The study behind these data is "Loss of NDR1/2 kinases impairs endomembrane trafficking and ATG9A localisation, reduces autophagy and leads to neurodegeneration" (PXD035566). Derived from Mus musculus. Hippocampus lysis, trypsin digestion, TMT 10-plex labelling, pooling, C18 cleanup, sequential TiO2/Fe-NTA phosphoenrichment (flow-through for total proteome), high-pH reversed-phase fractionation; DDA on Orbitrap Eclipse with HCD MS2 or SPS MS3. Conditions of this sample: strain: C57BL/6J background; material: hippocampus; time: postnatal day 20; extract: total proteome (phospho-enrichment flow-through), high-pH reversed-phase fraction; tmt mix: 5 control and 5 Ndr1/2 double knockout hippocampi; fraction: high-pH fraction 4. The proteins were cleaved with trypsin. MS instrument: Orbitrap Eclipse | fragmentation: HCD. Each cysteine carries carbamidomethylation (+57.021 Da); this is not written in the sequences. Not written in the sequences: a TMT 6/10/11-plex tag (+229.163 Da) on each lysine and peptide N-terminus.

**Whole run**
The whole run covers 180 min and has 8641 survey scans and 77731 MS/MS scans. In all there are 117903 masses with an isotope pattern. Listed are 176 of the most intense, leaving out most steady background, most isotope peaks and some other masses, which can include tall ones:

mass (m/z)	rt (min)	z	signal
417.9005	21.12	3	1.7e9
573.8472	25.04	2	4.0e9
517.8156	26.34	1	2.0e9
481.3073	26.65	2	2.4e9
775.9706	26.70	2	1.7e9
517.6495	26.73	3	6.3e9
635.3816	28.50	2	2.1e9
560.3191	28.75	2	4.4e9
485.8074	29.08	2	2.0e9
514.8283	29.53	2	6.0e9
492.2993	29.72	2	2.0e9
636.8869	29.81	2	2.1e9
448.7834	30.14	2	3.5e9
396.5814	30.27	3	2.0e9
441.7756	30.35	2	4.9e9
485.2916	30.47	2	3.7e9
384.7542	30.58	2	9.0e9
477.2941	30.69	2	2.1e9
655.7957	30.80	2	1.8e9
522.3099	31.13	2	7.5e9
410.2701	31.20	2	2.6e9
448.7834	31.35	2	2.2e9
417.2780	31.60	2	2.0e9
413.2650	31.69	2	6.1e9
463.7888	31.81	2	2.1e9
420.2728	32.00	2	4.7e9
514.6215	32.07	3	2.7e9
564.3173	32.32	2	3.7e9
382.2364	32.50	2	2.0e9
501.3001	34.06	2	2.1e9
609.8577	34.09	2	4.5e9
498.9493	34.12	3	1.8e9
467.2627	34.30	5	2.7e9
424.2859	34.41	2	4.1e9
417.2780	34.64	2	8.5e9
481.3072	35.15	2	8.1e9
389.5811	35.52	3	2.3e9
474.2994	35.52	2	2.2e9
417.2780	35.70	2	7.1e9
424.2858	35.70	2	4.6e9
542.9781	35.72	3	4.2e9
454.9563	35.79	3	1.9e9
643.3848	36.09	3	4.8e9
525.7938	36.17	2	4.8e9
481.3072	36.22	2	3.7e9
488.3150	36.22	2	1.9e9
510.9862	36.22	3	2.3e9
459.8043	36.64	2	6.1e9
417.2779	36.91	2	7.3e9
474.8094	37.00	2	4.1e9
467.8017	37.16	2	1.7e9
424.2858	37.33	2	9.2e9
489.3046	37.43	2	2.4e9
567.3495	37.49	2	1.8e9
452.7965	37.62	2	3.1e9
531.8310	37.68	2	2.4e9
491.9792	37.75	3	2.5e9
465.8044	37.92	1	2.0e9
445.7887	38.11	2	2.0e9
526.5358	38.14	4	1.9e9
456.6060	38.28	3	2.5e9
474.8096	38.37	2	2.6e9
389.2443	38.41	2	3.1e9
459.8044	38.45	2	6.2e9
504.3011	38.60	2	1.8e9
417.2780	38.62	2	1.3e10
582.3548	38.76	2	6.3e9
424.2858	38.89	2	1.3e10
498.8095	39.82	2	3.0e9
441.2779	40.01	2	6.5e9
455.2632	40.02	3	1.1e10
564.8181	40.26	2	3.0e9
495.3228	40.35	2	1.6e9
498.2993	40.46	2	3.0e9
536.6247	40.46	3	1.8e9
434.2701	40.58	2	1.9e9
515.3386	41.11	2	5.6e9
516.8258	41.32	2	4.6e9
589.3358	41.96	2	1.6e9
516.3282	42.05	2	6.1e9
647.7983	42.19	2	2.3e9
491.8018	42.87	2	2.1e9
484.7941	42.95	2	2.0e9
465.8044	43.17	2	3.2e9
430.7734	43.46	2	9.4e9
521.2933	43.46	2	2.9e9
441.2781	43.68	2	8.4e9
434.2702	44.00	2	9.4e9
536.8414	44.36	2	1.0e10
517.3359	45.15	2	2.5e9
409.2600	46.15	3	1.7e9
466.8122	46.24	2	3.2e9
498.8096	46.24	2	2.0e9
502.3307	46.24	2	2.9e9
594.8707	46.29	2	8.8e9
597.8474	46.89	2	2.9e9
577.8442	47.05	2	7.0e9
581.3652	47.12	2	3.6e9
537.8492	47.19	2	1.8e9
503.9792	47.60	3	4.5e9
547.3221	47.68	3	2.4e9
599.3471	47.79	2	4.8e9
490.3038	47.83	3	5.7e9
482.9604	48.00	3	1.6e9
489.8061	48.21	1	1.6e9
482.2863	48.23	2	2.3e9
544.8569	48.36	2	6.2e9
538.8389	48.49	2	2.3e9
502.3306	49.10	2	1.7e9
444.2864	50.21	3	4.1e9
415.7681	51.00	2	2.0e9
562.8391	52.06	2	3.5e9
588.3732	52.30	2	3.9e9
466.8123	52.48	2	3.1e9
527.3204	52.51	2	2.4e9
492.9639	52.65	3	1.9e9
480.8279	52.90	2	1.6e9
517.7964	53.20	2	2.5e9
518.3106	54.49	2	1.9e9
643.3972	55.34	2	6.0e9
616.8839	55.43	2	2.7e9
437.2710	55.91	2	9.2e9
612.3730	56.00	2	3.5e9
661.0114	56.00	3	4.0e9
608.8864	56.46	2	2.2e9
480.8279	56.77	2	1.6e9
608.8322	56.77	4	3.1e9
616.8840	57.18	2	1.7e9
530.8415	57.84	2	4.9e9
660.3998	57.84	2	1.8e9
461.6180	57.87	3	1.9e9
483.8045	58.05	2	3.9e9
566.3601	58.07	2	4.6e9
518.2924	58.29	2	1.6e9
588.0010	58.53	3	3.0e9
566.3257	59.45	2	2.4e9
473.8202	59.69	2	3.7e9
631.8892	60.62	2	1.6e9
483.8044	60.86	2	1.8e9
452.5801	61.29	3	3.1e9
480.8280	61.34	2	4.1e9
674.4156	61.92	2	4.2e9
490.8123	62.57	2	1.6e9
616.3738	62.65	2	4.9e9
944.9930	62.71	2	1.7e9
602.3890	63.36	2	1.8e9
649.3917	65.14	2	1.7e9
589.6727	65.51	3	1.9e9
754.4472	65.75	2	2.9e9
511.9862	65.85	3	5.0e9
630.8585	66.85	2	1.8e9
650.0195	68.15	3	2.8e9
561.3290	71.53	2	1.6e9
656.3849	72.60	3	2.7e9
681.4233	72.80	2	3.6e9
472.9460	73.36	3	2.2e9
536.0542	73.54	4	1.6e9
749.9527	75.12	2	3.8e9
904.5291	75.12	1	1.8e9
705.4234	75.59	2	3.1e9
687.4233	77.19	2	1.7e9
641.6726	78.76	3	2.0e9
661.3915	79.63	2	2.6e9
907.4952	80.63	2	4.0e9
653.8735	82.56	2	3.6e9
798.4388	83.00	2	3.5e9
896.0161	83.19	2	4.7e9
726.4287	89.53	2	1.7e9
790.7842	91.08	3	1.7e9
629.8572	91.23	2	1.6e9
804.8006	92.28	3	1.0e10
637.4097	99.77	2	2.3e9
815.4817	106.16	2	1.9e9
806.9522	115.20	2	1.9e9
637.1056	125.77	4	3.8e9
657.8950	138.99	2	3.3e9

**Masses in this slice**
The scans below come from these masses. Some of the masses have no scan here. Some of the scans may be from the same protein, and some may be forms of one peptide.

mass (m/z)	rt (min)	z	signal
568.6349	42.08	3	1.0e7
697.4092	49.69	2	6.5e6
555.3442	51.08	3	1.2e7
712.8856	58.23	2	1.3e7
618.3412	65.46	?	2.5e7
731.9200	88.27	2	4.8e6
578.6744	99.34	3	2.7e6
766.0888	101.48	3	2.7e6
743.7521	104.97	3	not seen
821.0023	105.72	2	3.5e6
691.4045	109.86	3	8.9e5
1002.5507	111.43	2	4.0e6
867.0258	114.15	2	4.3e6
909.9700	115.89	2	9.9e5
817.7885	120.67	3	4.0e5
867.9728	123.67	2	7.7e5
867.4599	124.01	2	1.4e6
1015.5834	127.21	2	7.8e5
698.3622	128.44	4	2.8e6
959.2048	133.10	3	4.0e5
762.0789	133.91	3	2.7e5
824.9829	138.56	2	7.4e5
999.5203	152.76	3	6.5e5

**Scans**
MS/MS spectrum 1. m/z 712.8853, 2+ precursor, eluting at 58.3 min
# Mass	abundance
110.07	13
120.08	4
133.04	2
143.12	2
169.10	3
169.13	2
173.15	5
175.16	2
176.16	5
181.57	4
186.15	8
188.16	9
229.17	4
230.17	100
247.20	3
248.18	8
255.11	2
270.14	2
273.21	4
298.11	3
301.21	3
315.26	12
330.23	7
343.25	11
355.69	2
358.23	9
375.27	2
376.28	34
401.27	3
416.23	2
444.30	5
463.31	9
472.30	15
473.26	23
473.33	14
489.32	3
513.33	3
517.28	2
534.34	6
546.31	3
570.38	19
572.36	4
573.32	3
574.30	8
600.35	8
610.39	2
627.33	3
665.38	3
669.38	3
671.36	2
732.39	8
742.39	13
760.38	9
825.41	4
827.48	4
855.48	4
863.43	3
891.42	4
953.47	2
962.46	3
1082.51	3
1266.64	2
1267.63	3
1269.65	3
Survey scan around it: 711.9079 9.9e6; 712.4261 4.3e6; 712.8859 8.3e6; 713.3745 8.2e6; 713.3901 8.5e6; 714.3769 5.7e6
First choice: LEQCMASK, probability 99%
From: Exocyst complex component 4 (Exoc4, O35382)
Assigned peaks: 133.04: immonium C(cam); 230.17: intact tag; 315.26: a1; 343.25: b1; 376.28: y1; 444.30: a2; 463.31: y2; 472.30: b2; 534.34: y3; 572.36: a3; 600.35: b3; 665.38: y4; 732.39: a4; 760.38: b4; 825.41: y5; 863.43: a5; 891.42: b5; 953.47: y6; 962.46: b6; 1082.51: y7

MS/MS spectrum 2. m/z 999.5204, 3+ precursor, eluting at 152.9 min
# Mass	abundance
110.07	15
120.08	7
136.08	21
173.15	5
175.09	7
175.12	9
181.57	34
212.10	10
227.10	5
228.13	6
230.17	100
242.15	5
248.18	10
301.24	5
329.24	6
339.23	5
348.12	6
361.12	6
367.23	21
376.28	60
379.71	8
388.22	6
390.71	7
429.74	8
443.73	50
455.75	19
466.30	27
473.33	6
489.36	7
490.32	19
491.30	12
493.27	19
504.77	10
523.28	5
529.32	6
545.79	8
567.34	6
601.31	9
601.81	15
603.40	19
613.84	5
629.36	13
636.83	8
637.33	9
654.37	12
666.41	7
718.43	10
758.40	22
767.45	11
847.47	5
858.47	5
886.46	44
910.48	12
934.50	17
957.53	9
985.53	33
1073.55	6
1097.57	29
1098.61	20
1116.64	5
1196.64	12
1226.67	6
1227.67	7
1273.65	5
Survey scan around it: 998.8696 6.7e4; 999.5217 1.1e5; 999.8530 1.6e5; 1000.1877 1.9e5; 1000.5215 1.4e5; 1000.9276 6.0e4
First choice: HVYEQVLQTMDNLVYSEDLNK, probability 99%
From: Vacuolar protein sorting 13D (Vps13d, B1ART2)
Assigned peaks: 110.07: immonium H; 136.08: immonium Y; 228.13: internal-QV; 230.17: intact tag; 242.15: internal-LQ; 339.23: a1; 348.12: internal-TMD; 361.12: internal-MDN; 367.23: b1; 376.28: y1; 379.71: b4++; 443.73: b5++; 466.30: b2; 490.32: y2; 493.27: b6++; 603.40: y3; 613.84: b8++; 629.36: b3; 718.43: y4; 758.40: b4; 847.47: y5; 858.47: a5; 886.46: b5; 934.50: y6; 957.53: a6; 985.53: b6; 1097.57: y7; 1098.61: b7; 1196.64: y8; 1226.67: b8; 1227.67: b8 iso1

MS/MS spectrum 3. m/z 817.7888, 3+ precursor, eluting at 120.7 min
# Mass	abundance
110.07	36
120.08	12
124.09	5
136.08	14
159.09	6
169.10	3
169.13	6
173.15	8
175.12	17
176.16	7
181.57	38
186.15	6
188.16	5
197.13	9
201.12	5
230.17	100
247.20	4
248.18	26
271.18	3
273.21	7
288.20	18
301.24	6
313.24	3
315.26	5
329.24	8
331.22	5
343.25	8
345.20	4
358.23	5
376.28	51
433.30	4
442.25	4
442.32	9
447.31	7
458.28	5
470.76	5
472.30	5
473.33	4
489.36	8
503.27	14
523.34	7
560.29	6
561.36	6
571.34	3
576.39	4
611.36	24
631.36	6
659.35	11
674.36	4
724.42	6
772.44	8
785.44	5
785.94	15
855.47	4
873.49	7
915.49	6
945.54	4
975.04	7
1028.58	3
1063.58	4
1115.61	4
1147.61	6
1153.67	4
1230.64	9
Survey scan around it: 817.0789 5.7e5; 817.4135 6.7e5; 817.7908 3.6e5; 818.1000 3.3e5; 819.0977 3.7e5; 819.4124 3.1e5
First choice: TGDGVITIEDLREVYNAK, probability 99%
From: Calcyphosin-like protein (Capsl, Q6P8Y1)
Assigned peaks: 136.08: immonium Y; 230.17: intact tag; 331.22: b1; 376.28: y1; 447.31: y2; 503.27: b3; 560.29: b4; 561.36: y3; 611.36: y8++; 631.36: a5; 659.35: b5; 724.42: y4; 772.44: b6; 855.47: b7-H2O; 873.49: b7; 975.04: y15++; 1115.61: b9; 1230.64: b10

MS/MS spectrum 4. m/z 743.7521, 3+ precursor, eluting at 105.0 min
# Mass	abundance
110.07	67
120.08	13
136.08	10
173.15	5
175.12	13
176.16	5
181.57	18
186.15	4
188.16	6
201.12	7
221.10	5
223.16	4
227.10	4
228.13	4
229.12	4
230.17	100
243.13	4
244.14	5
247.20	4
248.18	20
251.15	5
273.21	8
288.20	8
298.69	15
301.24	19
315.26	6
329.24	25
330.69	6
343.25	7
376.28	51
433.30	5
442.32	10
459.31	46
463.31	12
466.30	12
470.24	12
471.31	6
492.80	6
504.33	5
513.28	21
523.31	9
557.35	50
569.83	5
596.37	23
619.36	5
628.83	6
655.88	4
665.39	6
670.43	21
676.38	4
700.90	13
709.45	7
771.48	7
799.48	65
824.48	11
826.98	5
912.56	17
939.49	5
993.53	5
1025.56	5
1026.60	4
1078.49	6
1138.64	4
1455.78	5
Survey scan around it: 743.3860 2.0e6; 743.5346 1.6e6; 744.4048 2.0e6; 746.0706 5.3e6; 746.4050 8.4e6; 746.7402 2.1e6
First choice: VIDIEINGSAVDLHM(ox)K at M+1, probability 99%
From: Phosphatidate phosphatase LPIN2 (Lpin2, Q99PI5)
Assigned peaks: 110.07: immonium H; 230.17: intact tag; 298.69: y3-CH4SO++; 301.24: a1; 329.24: b1; 330.69: y3++; 376.28: y1; 442.32: b2; 459.31: y2-CH4SO; 523.31: y2; 557.35: b3; 596.37: y3-CH4SO; 670.43: b4; 709.45: y4-CH4SO; 771.48: a5; 799.48: b5; 824.48: y5-CH4SO; 912.56: b6; 1026.60: b7; 1138.64: y9-CH4SO; 1455.78: b12

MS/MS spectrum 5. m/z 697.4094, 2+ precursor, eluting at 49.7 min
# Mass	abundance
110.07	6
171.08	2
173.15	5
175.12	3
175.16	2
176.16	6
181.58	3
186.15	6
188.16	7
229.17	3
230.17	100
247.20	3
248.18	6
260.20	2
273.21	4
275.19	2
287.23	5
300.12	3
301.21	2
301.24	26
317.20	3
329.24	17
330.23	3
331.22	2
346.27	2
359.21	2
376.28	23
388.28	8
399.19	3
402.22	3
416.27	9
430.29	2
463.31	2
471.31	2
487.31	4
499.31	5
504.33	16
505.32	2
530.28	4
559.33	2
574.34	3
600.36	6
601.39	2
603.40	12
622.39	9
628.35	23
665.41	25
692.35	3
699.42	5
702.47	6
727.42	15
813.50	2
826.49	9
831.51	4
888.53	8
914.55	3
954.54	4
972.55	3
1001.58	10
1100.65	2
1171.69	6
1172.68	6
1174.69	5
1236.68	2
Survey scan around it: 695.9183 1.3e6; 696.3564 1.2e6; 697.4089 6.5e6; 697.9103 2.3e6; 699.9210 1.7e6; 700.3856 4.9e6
First choice: VSM(ox)EVVQK, probability 99%
From: Quinone oxidoreductase-like protein 1 (Cryzl1, Q921W4)
Assigned peaks: 230.17: intact tag; 301.24: a1; 329.24: b1; 376.28: y1; 388.28: a2; 416.27: b2; 487.31: y2-NH3; 499.31: b3-CH4SO; 504.33: y2; 603.40: y3; 628.35: b4-CH4SO; 665.41: parent-CH4SO++; 692.35: b4; 702.47: y4; 727.42: b5-CH4SO; 813.50: y5-H2O; 826.49: b6-CH4SO; 831.51: y5; 914.55: y6-CH4SO; 954.54: b7-CH4SO; 1001.58: y7-CH4SO

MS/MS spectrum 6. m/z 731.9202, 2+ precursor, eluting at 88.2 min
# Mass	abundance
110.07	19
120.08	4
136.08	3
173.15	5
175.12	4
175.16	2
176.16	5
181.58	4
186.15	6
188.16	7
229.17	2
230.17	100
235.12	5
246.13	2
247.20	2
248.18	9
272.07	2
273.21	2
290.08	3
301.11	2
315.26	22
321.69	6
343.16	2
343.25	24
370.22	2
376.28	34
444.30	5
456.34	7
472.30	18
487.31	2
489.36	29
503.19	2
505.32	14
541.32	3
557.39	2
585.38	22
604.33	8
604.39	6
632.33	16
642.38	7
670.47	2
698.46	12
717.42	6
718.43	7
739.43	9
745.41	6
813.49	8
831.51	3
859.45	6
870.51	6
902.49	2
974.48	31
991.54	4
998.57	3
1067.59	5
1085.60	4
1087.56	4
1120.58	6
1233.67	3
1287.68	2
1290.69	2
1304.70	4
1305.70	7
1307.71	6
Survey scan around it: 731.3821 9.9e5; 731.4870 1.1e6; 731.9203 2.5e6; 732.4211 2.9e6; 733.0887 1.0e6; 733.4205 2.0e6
First choice: IECLNDIK, probability 99%
From: Phosphatidate phosphatase LPIN2 (Lpin2, Q99PI5)
Assigned peaks: 230.17: intact tag; 272.07: internal-EC-H2O; 290.08: internal-EC; 315.26: a1; 343.16: internal-LND; 343.25: b1; 376.28: y1; 444.30: a2; 472.30: b2; 489.36: y2; 503.19: internal-CLND; 604.33: a3; 604.39: y3; 632.33: b3; 717.42: a4; 718.43: y4; 745.41: b4; 831.51: y5; 859.45: b5; 974.48: b6; 991.54: y6; 1087.56: b7; 1120.58: y7

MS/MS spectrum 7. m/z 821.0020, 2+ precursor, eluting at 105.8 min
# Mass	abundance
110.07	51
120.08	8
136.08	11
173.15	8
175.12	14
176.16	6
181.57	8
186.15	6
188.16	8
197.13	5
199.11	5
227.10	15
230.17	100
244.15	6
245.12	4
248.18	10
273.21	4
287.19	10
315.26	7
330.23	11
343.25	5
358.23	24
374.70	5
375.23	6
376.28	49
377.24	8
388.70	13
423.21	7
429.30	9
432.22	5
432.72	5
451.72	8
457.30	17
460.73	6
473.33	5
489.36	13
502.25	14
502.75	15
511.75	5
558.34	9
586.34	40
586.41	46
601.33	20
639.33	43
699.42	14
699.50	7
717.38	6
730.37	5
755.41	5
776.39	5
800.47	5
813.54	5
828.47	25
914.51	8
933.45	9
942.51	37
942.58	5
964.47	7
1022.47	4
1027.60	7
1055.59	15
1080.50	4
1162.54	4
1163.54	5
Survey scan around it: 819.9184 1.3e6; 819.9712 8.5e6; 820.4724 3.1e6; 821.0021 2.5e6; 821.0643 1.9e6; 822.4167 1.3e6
First choice: GAVELENLPLK, probability 99%
From: Vacuolar protein sorting 13D (Vps13d, B1ART2)
Assigned peaks: 230.17: intact tag; 287.19: b1; 330.23: a2; 358.23: b2; 376.28: y1; 429.30: a3; 457.30: b3; 489.36: y2; 558.34: a4; 586.34: b4; 586.41: y3; 699.42: b5; 699.50: y4; 800.47: a6; 813.54: y5; 828.47: b6; 914.51: a7; 942.51: b7; 942.58: y6; 1027.60: a8; 1055.59: b8

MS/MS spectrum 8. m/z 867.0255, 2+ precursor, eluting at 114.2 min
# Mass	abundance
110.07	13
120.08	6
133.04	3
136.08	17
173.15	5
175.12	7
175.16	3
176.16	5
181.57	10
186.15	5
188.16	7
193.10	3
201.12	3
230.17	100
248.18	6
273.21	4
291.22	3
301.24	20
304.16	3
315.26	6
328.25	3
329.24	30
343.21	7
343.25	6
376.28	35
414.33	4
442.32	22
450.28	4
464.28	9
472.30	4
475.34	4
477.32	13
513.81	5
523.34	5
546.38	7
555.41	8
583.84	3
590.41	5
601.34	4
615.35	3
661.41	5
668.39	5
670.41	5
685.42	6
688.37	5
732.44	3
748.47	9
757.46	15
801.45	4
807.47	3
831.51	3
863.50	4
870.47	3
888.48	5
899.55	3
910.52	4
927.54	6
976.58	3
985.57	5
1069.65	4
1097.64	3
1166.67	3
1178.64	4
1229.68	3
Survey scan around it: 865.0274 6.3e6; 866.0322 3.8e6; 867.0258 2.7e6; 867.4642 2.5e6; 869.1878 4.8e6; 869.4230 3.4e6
First choice: VIISDIDGTITK, probability 99%
From: Phosphatidate phosphatase LPIN2 (Lpin2, Q99PI5)
Assigned peaks: 230.17: intact tag; 301.24: a1; 329.24: b1; 376.28: y1; 414.33: a2; 442.32: b2; 477.32: y2; 555.41: b3; 590.41: y3; 748.47: y5; 757.46: b5; 863.50: y6; 976.58: y7; 985.57: b7; 1178.64: y9
Further peaks fit a co-eluting peptide: IRADIEVACYGYEGIDAVK, charge 3, m/z 867.46; its peaks: 475.34: y2; 546.38: y3; 661.41: y4; 685.42: b4; 831.51: y6; 927.54: b6; 1097.64: b8

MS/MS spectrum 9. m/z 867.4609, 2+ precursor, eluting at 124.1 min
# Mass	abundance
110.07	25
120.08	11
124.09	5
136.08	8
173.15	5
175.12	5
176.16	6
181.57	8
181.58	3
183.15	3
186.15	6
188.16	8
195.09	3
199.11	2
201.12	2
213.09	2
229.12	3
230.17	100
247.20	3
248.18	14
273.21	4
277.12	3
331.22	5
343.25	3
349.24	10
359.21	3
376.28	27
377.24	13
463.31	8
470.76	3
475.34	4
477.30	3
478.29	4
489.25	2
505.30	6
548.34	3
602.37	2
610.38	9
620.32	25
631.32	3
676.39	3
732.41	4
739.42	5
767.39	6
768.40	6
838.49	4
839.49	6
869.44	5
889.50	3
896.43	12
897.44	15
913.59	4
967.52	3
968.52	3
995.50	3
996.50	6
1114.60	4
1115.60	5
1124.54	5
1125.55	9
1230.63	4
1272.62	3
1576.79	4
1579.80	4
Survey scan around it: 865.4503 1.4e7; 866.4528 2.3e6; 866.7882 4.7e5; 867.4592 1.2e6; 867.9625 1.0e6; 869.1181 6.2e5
First choice: FQDFEVEFSK, probability 99%
From: Vacuolar protein sorting 13D (Vps13d, B1ART2)
Assigned peaks: 120.08: immonium F; 230.17: intact tag; 349.24: a1; 376.28: y1; 377.24: b1; 463.31: y2; 477.30: a2; 505.30: b2; 610.38: y3; 620.32: b3; 739.42: y4; 767.39: b4; 838.49: y5; 896.43: b5; 967.52: y6; 968.52: y6 iso1; 995.50: b6; 1114.60: y7; 1115.60: y7 iso1; 1124.54: b7

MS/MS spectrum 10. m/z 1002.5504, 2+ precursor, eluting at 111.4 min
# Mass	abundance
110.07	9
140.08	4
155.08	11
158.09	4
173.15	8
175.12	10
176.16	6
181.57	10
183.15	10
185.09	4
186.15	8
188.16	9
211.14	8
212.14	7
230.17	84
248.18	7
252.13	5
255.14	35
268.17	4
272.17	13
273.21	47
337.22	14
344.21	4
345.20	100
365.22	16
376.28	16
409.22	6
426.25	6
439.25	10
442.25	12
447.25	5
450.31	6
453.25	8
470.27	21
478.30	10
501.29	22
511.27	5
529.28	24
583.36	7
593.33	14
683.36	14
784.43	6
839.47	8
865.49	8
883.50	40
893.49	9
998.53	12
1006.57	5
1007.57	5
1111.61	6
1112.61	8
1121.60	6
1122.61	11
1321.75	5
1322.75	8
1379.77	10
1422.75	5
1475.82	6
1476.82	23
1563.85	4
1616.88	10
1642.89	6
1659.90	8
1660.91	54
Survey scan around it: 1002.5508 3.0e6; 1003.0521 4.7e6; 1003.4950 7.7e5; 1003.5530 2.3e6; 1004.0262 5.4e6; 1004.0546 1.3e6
First choice: DPSPGPLIDVSNIPTPR, probability 99%
From: Exocyst complex component 4 (Exoc4, O35382)
Assigned peaks: 155.08: internal-PG; 158.09: y1-NH3; 175.12: y1; 183.15: internal-PL-CO; 185.09: internal-PS; 211.14: internal-PL; 230.17: intact tag; 252.13: internal-PGP; 255.14: y2-NH3; 268.17: internal-GPL; 272.17: y2; 345.20: b1; 365.22: internal-PGPL; 439.25: internal-PLID; 442.25: b2; 453.25: y4-NH3; 470.27: y4; 478.30: internal-PGPLI; 501.29: a3; 511.27: b3-H2O; 529.28: b3; 583.36: y5; 593.33: internal-PGPLID; 683.36: b5; 784.43: y7; 865.49: y8-H2O; 883.50: y8; 893.49: b7; 998.53: y9; 1006.57: b8; 1007.57: b8 iso1; 1111.61: y10; 1112.61: y10 iso1; 1121.60: b9; 1321.75: y12; 1322.75: y12 iso1; 1475.82: y14; 1659.90: y16

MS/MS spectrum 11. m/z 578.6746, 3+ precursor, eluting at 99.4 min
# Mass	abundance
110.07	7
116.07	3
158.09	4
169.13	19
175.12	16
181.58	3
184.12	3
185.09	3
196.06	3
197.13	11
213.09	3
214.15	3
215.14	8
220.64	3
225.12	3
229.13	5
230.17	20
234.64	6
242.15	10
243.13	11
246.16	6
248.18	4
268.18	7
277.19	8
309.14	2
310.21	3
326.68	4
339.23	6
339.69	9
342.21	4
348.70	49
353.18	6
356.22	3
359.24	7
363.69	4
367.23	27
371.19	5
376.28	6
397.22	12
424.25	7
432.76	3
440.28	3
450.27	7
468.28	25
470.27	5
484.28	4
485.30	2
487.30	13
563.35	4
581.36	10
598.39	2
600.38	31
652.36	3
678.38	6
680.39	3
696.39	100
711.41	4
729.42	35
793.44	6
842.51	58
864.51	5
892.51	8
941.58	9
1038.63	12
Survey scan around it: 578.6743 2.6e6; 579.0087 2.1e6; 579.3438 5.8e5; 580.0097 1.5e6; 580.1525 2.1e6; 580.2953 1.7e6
First choice: HTLDPVLELQLAR, probability 99%
From: Vacuolar protein sorting 13D (Vps13d, B1ART2)
Assigned peaks: 110.07: immonium H; 158.09: y1-NH3; 169.13: internal-PV-CO; 175.12: y1; 184.12: b1++; 185.09: internal-DP-CO; 197.13: internal-PV; 213.09: internal-DP; 214.15: internal-LQ-CO; 215.14: internal-TL; 225.12: internal-LE-H2O; 229.13: y2-NH3; 230.17: intact tag; 234.64: b2++; 242.15: internal-LQ; 243.13: internal-LE; 246.16: y2; 310.21: internal-PVL; 339.23: a1; 339.69: b4-H2O++; 342.21: y3-NH3; 348.70: b4++; 353.18: internal-ELQ-H2O; 356.22: internal-LEL; 359.24: y3; 367.23: b1; 371.19: internal-ELQ; 397.22: b5++; 440.28: a2; 450.27: b2-H2O; 468.28: b2; 470.27: y4-NH3; 484.28: internal-LELQ; 487.30: y4; 563.35: b3-H2O; 581.36: b3; 600.38: y5; 678.38: b4-H2O; 680.39: internal-PVLELQ; 696.39: b4; 711.41: y6-H2O; 729.42: y6; 793.44: b5; 842.51: y7; 864.51: a6; 892.51: b6; 941.58: y8; 1038.63: y9

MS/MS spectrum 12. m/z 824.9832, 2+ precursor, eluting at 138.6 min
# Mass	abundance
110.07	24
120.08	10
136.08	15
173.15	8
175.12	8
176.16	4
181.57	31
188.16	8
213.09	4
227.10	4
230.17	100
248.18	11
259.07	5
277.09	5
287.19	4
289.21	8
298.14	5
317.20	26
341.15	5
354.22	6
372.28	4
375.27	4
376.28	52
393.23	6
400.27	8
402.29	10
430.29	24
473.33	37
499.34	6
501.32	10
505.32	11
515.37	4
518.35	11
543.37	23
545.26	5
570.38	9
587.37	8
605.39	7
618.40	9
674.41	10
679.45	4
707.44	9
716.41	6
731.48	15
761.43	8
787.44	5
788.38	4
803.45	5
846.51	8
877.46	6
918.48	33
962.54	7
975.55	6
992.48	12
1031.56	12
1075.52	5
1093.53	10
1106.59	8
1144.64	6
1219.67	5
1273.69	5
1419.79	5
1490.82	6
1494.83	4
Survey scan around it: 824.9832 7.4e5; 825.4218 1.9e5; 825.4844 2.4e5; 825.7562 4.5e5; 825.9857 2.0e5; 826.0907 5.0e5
First choice: SLLMEDLLEK, probability 99%
From: Vacuolar protein sorting 13D (Vps13d, B1ART2)
Assigned peaks: 230.17: intact tag; 289.21: a1; 317.20: b1; 376.28: y1; 402.29: a2; 430.29: b2; 505.32: y2; 515.37: a3; 543.37: b3; 618.40: y3; 674.41: b4; 731.48: y4; 803.45: b5; 846.51: y5; 918.48: b6; 975.55: y6; 1031.56: b7; 1106.59: y7; 1144.64: b8; 1219.67: y8; 1273.69: b9

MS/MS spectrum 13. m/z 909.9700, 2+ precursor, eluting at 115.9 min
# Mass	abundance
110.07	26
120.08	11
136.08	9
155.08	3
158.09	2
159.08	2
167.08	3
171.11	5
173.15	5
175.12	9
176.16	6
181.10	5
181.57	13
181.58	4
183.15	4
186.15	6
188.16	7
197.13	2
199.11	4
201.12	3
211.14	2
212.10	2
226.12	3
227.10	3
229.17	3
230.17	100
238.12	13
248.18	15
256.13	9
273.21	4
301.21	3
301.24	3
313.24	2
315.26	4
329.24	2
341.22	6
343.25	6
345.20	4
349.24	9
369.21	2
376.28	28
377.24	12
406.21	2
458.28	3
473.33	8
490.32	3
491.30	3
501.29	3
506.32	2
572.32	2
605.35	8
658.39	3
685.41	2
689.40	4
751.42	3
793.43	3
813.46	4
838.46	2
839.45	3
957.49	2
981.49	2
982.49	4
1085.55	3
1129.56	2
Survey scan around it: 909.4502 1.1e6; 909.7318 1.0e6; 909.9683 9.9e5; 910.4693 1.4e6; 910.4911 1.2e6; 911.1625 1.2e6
First choice: FLDNFDSPYDK, probability 99%
From: Calcyphosin-like protein (Capsl, Q6P8Y1)
Assigned peaks: 120.08: immonium F; 136.08: immonium Y; 230.17: intact tag; 349.24: a1; 376.28: y1; 377.24: b1; 490.32: b2; 491.30: y2; 605.35: b3; 751.42: y4; 838.46: y5; 839.45: y5 iso1; 981.49: b6

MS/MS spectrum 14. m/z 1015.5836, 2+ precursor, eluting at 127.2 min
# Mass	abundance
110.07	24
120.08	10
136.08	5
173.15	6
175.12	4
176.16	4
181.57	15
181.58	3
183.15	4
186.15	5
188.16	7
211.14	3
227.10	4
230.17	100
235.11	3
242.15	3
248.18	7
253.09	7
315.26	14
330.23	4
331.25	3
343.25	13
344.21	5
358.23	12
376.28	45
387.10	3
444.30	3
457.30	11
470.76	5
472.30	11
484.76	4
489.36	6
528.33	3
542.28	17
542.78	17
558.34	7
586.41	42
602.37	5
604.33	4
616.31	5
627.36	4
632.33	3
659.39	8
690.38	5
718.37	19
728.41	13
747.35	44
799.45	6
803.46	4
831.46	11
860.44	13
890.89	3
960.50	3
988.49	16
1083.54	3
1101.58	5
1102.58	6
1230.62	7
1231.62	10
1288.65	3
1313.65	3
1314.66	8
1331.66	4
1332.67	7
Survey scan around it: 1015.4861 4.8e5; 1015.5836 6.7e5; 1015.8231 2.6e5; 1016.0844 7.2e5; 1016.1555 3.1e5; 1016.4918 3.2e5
First choice: IECDIQLETIPLK, probability 99%
From: Vacuolar protein sorting 13D (Vps13d, B1ART2)
Assigned peaks: 230.17: intact tag; 315.26: a1; 343.25: b1; 376.28: y1; 444.30: a2; 472.30: b2; 489.36: y2; 586.41: y3; 604.33: a3; 632.33: b3; 747.35: b4; 860.44: b5; 960.50: a6; 988.49: b6; 1101.58: b7; 1102.58: b7 iso1; 1230.62: b8; 1231.62: b8 iso1; 1313.65: b9-H2O; 1331.66: b9; 1332.67: b9 iso1

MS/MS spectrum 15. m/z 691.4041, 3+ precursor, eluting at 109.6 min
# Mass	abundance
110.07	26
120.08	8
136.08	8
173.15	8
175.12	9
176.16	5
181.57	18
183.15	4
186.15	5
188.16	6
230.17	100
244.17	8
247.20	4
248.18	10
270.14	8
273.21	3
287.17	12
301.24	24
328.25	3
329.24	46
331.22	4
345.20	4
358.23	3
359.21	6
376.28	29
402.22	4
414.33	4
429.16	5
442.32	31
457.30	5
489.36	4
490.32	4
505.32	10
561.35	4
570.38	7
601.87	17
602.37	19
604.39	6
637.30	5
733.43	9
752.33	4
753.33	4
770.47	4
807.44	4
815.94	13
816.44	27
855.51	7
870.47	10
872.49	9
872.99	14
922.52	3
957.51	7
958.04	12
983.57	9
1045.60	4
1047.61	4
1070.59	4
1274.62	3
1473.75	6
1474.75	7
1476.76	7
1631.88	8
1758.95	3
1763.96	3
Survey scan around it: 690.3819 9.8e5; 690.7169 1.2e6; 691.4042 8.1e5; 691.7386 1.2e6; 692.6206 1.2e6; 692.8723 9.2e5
First choice: VIPSEDSLIREVEK, probability 99%
From: Phosphatidate phosphatase LPIN2 (Lpin2, Q99PI5)
Assigned peaks: 230.17: intact tag; 301.24: a1; 329.24: b1; 376.28: y1; 414.33: a2; 429.16: internal-PSED; 442.32: b2; 505.32: y2; 601.87: y8++; 602.37: y8++ iso1; 604.39: y3; 733.43: y4; 807.44: y12-NH3++; 815.94: y12++; 870.47: b6; 872.49: y13++; 957.51: b7; 1070.59: b8

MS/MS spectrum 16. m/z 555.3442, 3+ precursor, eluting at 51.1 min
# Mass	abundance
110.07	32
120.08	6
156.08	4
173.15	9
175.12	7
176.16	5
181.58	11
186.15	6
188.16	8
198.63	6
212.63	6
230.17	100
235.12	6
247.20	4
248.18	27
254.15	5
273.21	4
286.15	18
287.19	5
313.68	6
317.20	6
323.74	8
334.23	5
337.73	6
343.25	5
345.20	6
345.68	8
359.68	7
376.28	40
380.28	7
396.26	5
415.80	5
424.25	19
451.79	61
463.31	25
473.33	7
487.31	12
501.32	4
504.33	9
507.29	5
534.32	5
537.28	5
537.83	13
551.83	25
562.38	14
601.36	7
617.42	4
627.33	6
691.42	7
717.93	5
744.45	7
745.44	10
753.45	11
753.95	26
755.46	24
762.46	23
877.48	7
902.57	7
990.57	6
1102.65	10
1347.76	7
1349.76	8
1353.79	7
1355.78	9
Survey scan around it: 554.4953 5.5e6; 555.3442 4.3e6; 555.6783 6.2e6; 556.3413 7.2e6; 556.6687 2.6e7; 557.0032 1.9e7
First choice: SKLDAEVSK, probability 99%
From: Catenin alpha-1 (Ctnna1, P26231)
Assigned peaks: 230.17: intact tag; 317.20: b1; 337.73: b2++; 376.28: y1; 451.79: b4++; 463.31: y2; 487.31: b5++; 551.83: b6++; 562.38: y3; 601.36: b7++; 691.42: y4; 744.45: y5-H2O; 762.46: y5; 877.48: y6; 902.57: b4; 990.57: y7; 1102.65: b6

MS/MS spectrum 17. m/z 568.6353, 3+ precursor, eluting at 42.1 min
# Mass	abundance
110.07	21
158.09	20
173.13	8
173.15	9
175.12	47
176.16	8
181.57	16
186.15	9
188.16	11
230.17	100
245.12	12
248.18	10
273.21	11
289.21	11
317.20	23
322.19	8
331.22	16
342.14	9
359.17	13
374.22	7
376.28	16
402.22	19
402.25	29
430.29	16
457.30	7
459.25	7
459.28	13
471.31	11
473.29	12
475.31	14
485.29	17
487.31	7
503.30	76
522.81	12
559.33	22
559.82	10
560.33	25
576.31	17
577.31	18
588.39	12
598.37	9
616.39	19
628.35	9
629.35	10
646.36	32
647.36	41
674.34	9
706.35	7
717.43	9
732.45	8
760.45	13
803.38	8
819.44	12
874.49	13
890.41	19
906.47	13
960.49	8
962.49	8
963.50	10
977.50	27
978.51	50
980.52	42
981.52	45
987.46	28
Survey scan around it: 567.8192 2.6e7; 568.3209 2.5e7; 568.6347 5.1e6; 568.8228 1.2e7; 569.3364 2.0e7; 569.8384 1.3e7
First choice: TATITPSENTHFR, probability 99%
From: Phosphatidate phosphatase LPIN2 (Lpin2, Q99PI5)
Assigned peaks: 110.07: immonium H; 158.09: y1-NH3; 175.12: y1; 230.17: intact tag; 322.19: y2; 331.22: b1; 402.25: b2; 459.25: y3; 475.31: a3; 485.29: b3-H2O; 503.30: b3; 588.39: a4; 598.37: b4-H2O; 616.39: b4; 674.34: y5; 717.43: b5; 803.38: y6; 890.41: y7; 987.46: y8

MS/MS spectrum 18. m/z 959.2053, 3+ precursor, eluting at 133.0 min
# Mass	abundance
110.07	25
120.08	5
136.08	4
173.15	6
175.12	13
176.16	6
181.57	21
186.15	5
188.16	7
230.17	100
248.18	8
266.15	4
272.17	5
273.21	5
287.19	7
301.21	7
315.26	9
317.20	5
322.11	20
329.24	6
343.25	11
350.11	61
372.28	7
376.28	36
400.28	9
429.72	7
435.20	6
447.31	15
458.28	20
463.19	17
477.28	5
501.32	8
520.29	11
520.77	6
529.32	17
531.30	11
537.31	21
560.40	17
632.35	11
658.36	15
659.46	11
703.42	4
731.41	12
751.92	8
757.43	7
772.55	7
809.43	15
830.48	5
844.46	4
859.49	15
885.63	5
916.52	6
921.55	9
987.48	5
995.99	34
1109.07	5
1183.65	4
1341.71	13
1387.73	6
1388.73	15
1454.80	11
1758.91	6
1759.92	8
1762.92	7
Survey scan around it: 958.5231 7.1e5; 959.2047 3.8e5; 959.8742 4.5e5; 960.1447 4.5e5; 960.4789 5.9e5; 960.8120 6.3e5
First choice: LDAEVSKWDDSGNDIIVLAK, probability 99%
From: Catenin alpha-1 (Ctnna1, P26231)
Assigned peaks: 230.17: intact tag; 315.26: a1; 343.25: b1; 376.28: y1; 447.31: y2; 458.28: b2; 501.32: a3; 529.32: b3; 560.40: y3; 658.36: b4; 659.46: y4; 751.92: b9++; 757.43: b5; 772.55: y5; 809.43: b10++; 844.46: b6; 885.63: y6; 987.48: b14-NH3++; 995.99: b14++; 1109.07: b16++

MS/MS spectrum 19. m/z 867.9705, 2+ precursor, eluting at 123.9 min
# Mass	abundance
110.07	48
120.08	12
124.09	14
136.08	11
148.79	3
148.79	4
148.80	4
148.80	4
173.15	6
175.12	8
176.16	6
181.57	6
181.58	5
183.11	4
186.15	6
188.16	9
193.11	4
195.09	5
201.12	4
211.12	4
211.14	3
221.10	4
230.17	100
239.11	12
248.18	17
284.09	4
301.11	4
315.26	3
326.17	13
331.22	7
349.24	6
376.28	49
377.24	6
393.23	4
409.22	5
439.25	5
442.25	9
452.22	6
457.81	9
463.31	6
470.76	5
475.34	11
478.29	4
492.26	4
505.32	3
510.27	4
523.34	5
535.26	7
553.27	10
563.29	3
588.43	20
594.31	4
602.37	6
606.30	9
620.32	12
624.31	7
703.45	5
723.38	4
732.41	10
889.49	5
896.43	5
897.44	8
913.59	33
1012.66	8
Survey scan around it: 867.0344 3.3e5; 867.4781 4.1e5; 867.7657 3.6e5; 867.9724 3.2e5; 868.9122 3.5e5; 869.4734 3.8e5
First choice: FQDFEVEFSK at M+1, probability 60%; or PGSMGLPRFYPAGR, probability 5%
From: Vacuolar protein sorting 13D (Vps13d, B1ART2), if the peptide is right
Assigned peaks for the first candidate: 120.08: immonium F; 230.17: intact tag; 349.24: a1; 376.28: y1; 377.24: b1; 463.31: y2; 620.32: b3; 896.43: b5; 897.44: b5 iso1

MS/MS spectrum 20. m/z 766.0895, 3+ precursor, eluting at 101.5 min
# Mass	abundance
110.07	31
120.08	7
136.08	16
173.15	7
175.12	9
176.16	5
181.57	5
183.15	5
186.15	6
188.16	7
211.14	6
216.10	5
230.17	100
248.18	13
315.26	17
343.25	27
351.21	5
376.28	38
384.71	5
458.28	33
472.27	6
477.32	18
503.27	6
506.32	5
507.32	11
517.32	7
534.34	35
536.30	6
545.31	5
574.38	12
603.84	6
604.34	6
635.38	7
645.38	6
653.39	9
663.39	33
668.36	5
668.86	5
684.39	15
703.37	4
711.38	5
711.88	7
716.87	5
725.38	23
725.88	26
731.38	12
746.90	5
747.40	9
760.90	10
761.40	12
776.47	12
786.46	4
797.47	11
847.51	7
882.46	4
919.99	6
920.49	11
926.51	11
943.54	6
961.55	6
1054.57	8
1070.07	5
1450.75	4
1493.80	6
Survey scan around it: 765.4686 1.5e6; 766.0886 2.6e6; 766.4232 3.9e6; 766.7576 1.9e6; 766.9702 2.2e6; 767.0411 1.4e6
First choice: IDSRLEQYTNAIEGTK, probability 99%
From: Caldesmon 1 (Cald1, E9QA16)
Assigned peaks: 136.08: immonium Y; 216.10: internal-TN; 230.17: intact tag; 315.26: a1; 343.25: b1; 351.21: b4++; 376.28: y1; 458.28: b2; 472.27: b6++; 477.32: y2; 517.32: a3; 534.34: y3; 536.30: b7++; 545.31: b3; 645.38: y4-H2O; 663.39: y4; 668.36: b9++; 668.86: b9++ iso1; 684.39: b4-NH3; 716.87: b10-NH3++; 725.38: b10++; 725.88: b10++ iso1; 760.90: b11++; 761.40: b11++ iso1; 776.47: y5; 797.47: b5-NH3; 847.51: y6; 919.99: y14++; 920.49: y14++ iso1; 926.51: b6-NH3; 943.54: b6; 961.55: y7; 1054.57: b7-NH3

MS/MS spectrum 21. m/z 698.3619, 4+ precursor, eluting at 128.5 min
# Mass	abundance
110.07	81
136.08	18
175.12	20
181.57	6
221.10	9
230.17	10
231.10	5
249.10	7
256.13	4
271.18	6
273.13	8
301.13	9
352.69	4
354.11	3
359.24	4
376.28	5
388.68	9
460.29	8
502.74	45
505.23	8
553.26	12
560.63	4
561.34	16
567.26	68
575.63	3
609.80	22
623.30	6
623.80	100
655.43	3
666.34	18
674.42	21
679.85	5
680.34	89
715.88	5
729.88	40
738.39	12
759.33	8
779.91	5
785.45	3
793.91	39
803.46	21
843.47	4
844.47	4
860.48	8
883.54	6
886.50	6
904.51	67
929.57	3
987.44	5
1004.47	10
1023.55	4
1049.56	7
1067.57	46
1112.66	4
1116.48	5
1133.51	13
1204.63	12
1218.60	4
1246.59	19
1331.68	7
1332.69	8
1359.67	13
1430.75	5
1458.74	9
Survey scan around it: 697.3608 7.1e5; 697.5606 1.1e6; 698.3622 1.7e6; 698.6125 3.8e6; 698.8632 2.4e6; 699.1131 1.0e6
First choice: CDRDLDELIVQHYTELTTAIR, probability 99%
From: Exocyst complex component 4 (Exoc4, O35382)
Assigned peaks: 110.07: immonium H; 136.08: immonium Y; 175.12: y1; 230.17: intact tag; 231.10: internal-TE; 271.18: y2-NH3; 273.13: internal-HY-CO; 301.13: internal-HY; 359.24: y3; 388.68: b4++; 460.29: y4; 502.74: b6++; 505.23: b2; 561.34: y5; 567.26: b7++; 623.80: b8++; 674.42: y6; 680.34: b9++; 729.88: b10++; 759.33: b4-NH3; 785.45: y7-H2O; 793.91: b11++; 803.46: y7; 886.50: y8-H2O; 904.51: y8; 987.44: b6-NH3; 1004.47: b6; 1049.56: y9-H2O; 1067.57: y9; 1116.48: b7-NH3; 1133.51: b7; 1204.63: y10; 1218.60: a8; 1246.59: b8; 1331.68: a9; 1332.69: y11; 1359.67: b9; 1430.75: a10; 1458.74: b10

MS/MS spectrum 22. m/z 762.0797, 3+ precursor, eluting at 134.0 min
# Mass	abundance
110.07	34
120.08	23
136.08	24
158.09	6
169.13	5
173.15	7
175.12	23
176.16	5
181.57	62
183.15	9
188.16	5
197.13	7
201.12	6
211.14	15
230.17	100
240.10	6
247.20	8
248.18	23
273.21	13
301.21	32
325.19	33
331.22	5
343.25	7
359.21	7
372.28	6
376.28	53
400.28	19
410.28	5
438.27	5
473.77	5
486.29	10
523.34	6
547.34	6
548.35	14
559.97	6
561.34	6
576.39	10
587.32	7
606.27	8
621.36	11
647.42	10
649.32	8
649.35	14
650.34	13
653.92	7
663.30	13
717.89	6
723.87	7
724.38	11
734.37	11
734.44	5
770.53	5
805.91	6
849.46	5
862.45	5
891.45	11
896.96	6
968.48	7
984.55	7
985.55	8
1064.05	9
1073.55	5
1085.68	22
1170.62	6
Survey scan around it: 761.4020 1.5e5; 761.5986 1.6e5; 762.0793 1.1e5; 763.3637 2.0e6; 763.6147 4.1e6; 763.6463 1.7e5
First choice: EIDREQIADFYLSVVTR at M+1, probability 70%
From: Protocadherin Fat 4 (Fat4, Q2PZL6), if the peptide is right
Assigned peaks: 120.08: immonium F; 136.08: immonium Y; 158.09: y1-NH3; 175.12: y1; 230.17: intact tag; 331.22: a1; 359.21: b1; 561.34: y5; 587.32: b3; 650.34: b9++; 723.87: b10++; 724.38: b10++ iso1; 984.55: y8; 985.55: y8 iso1; 1170.62: y10

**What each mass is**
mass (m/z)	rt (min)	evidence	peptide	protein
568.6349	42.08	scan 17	TATITPSENTHFR	Lpin2
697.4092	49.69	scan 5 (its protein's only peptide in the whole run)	VSM(ox)EVVQK	Cryzl1 (rests on one peptide)
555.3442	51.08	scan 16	SKLDAEVSK	Ctnna1
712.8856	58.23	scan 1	LEQCMASK	Exoc4
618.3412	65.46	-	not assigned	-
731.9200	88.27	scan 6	IECLNDIK	Lpin2
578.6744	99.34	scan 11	HTLDPVLELQLAR	Vps13d
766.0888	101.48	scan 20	IDSRLEQYTNAIEGTK	Cald1
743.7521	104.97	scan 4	VIDIEINGSAVDLHM(ox)K at M+1	Lpin2
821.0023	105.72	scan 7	GAVELENLPLK	Vps13d
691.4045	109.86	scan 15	VIPSEDSLIREVEK	Lpin2
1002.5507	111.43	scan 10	DPSPGPLIDVSNIPTPR	Exoc4
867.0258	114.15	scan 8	VIISDIDGTITK	Lpin2
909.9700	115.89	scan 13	FLDNFDSPYDK	Capsl
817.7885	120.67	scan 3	TGDGVITIEDLREVYNAK	Capsl
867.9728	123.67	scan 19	FQDFEVEFSK at M+1 (uncertain)	Vps13d, if the peptide is right
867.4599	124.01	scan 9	FQDFEVEFSK	Vps13d
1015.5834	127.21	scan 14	IECDIQLETIPLK	Vps13d
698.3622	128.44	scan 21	CDRDLDELIVQHYTELTTAIR	Exoc4
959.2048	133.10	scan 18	LDAEVSKWDDSGNDIIVLAK	Ctnna1
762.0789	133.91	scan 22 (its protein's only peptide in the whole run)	EIDREQIADFYLSVVTR at M+1 (uncertain)	Fat4, if the peptide is right (rests on one peptide)
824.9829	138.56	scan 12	SLLMEDLLEK	Vps13d
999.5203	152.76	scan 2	HVYEQVLQTMDNLVYSEDLNK	Vps13d

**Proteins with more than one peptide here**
- Scans 1, 10 and 21: 3 peptides of Exocyst complex component 4 (Exoc4, O35382). These scans cover residues 54-74, 141-148 and 224-240 of its 975 residues.
- Scans 2, 7, 9, 11, 12 and 14: 6 peptides of Vacuolar protein sorting 13D (Vps13d, B1ART2). These scans cover residues 33-43, 266-278, 1541-1561, 1648-1657, 1671-1680 and 2632-2644 of its 4390 residues. Scan 19 may belong here too.
- Scans 3 and 13: 2 peptides of Calcyphosin-like protein (Capsl, Q6P8Y1). These scans cover residues 126-143 and 162-172 of its 208 residues.
- Scans 4, 6, 8, 15 and 17: 5 peptides of Phosphatidate phosphatase LPIN2 (Lpin2, Q99PI5). These scans cover residues 64-79, 287-313, 682-693 and 785-792 of its 893 residues.
- Scans 16 and 18: 2 peptides of Catenin alpha-1 (Ctnna1, P26231). These scans cover residues 696-717 of its 906 residues.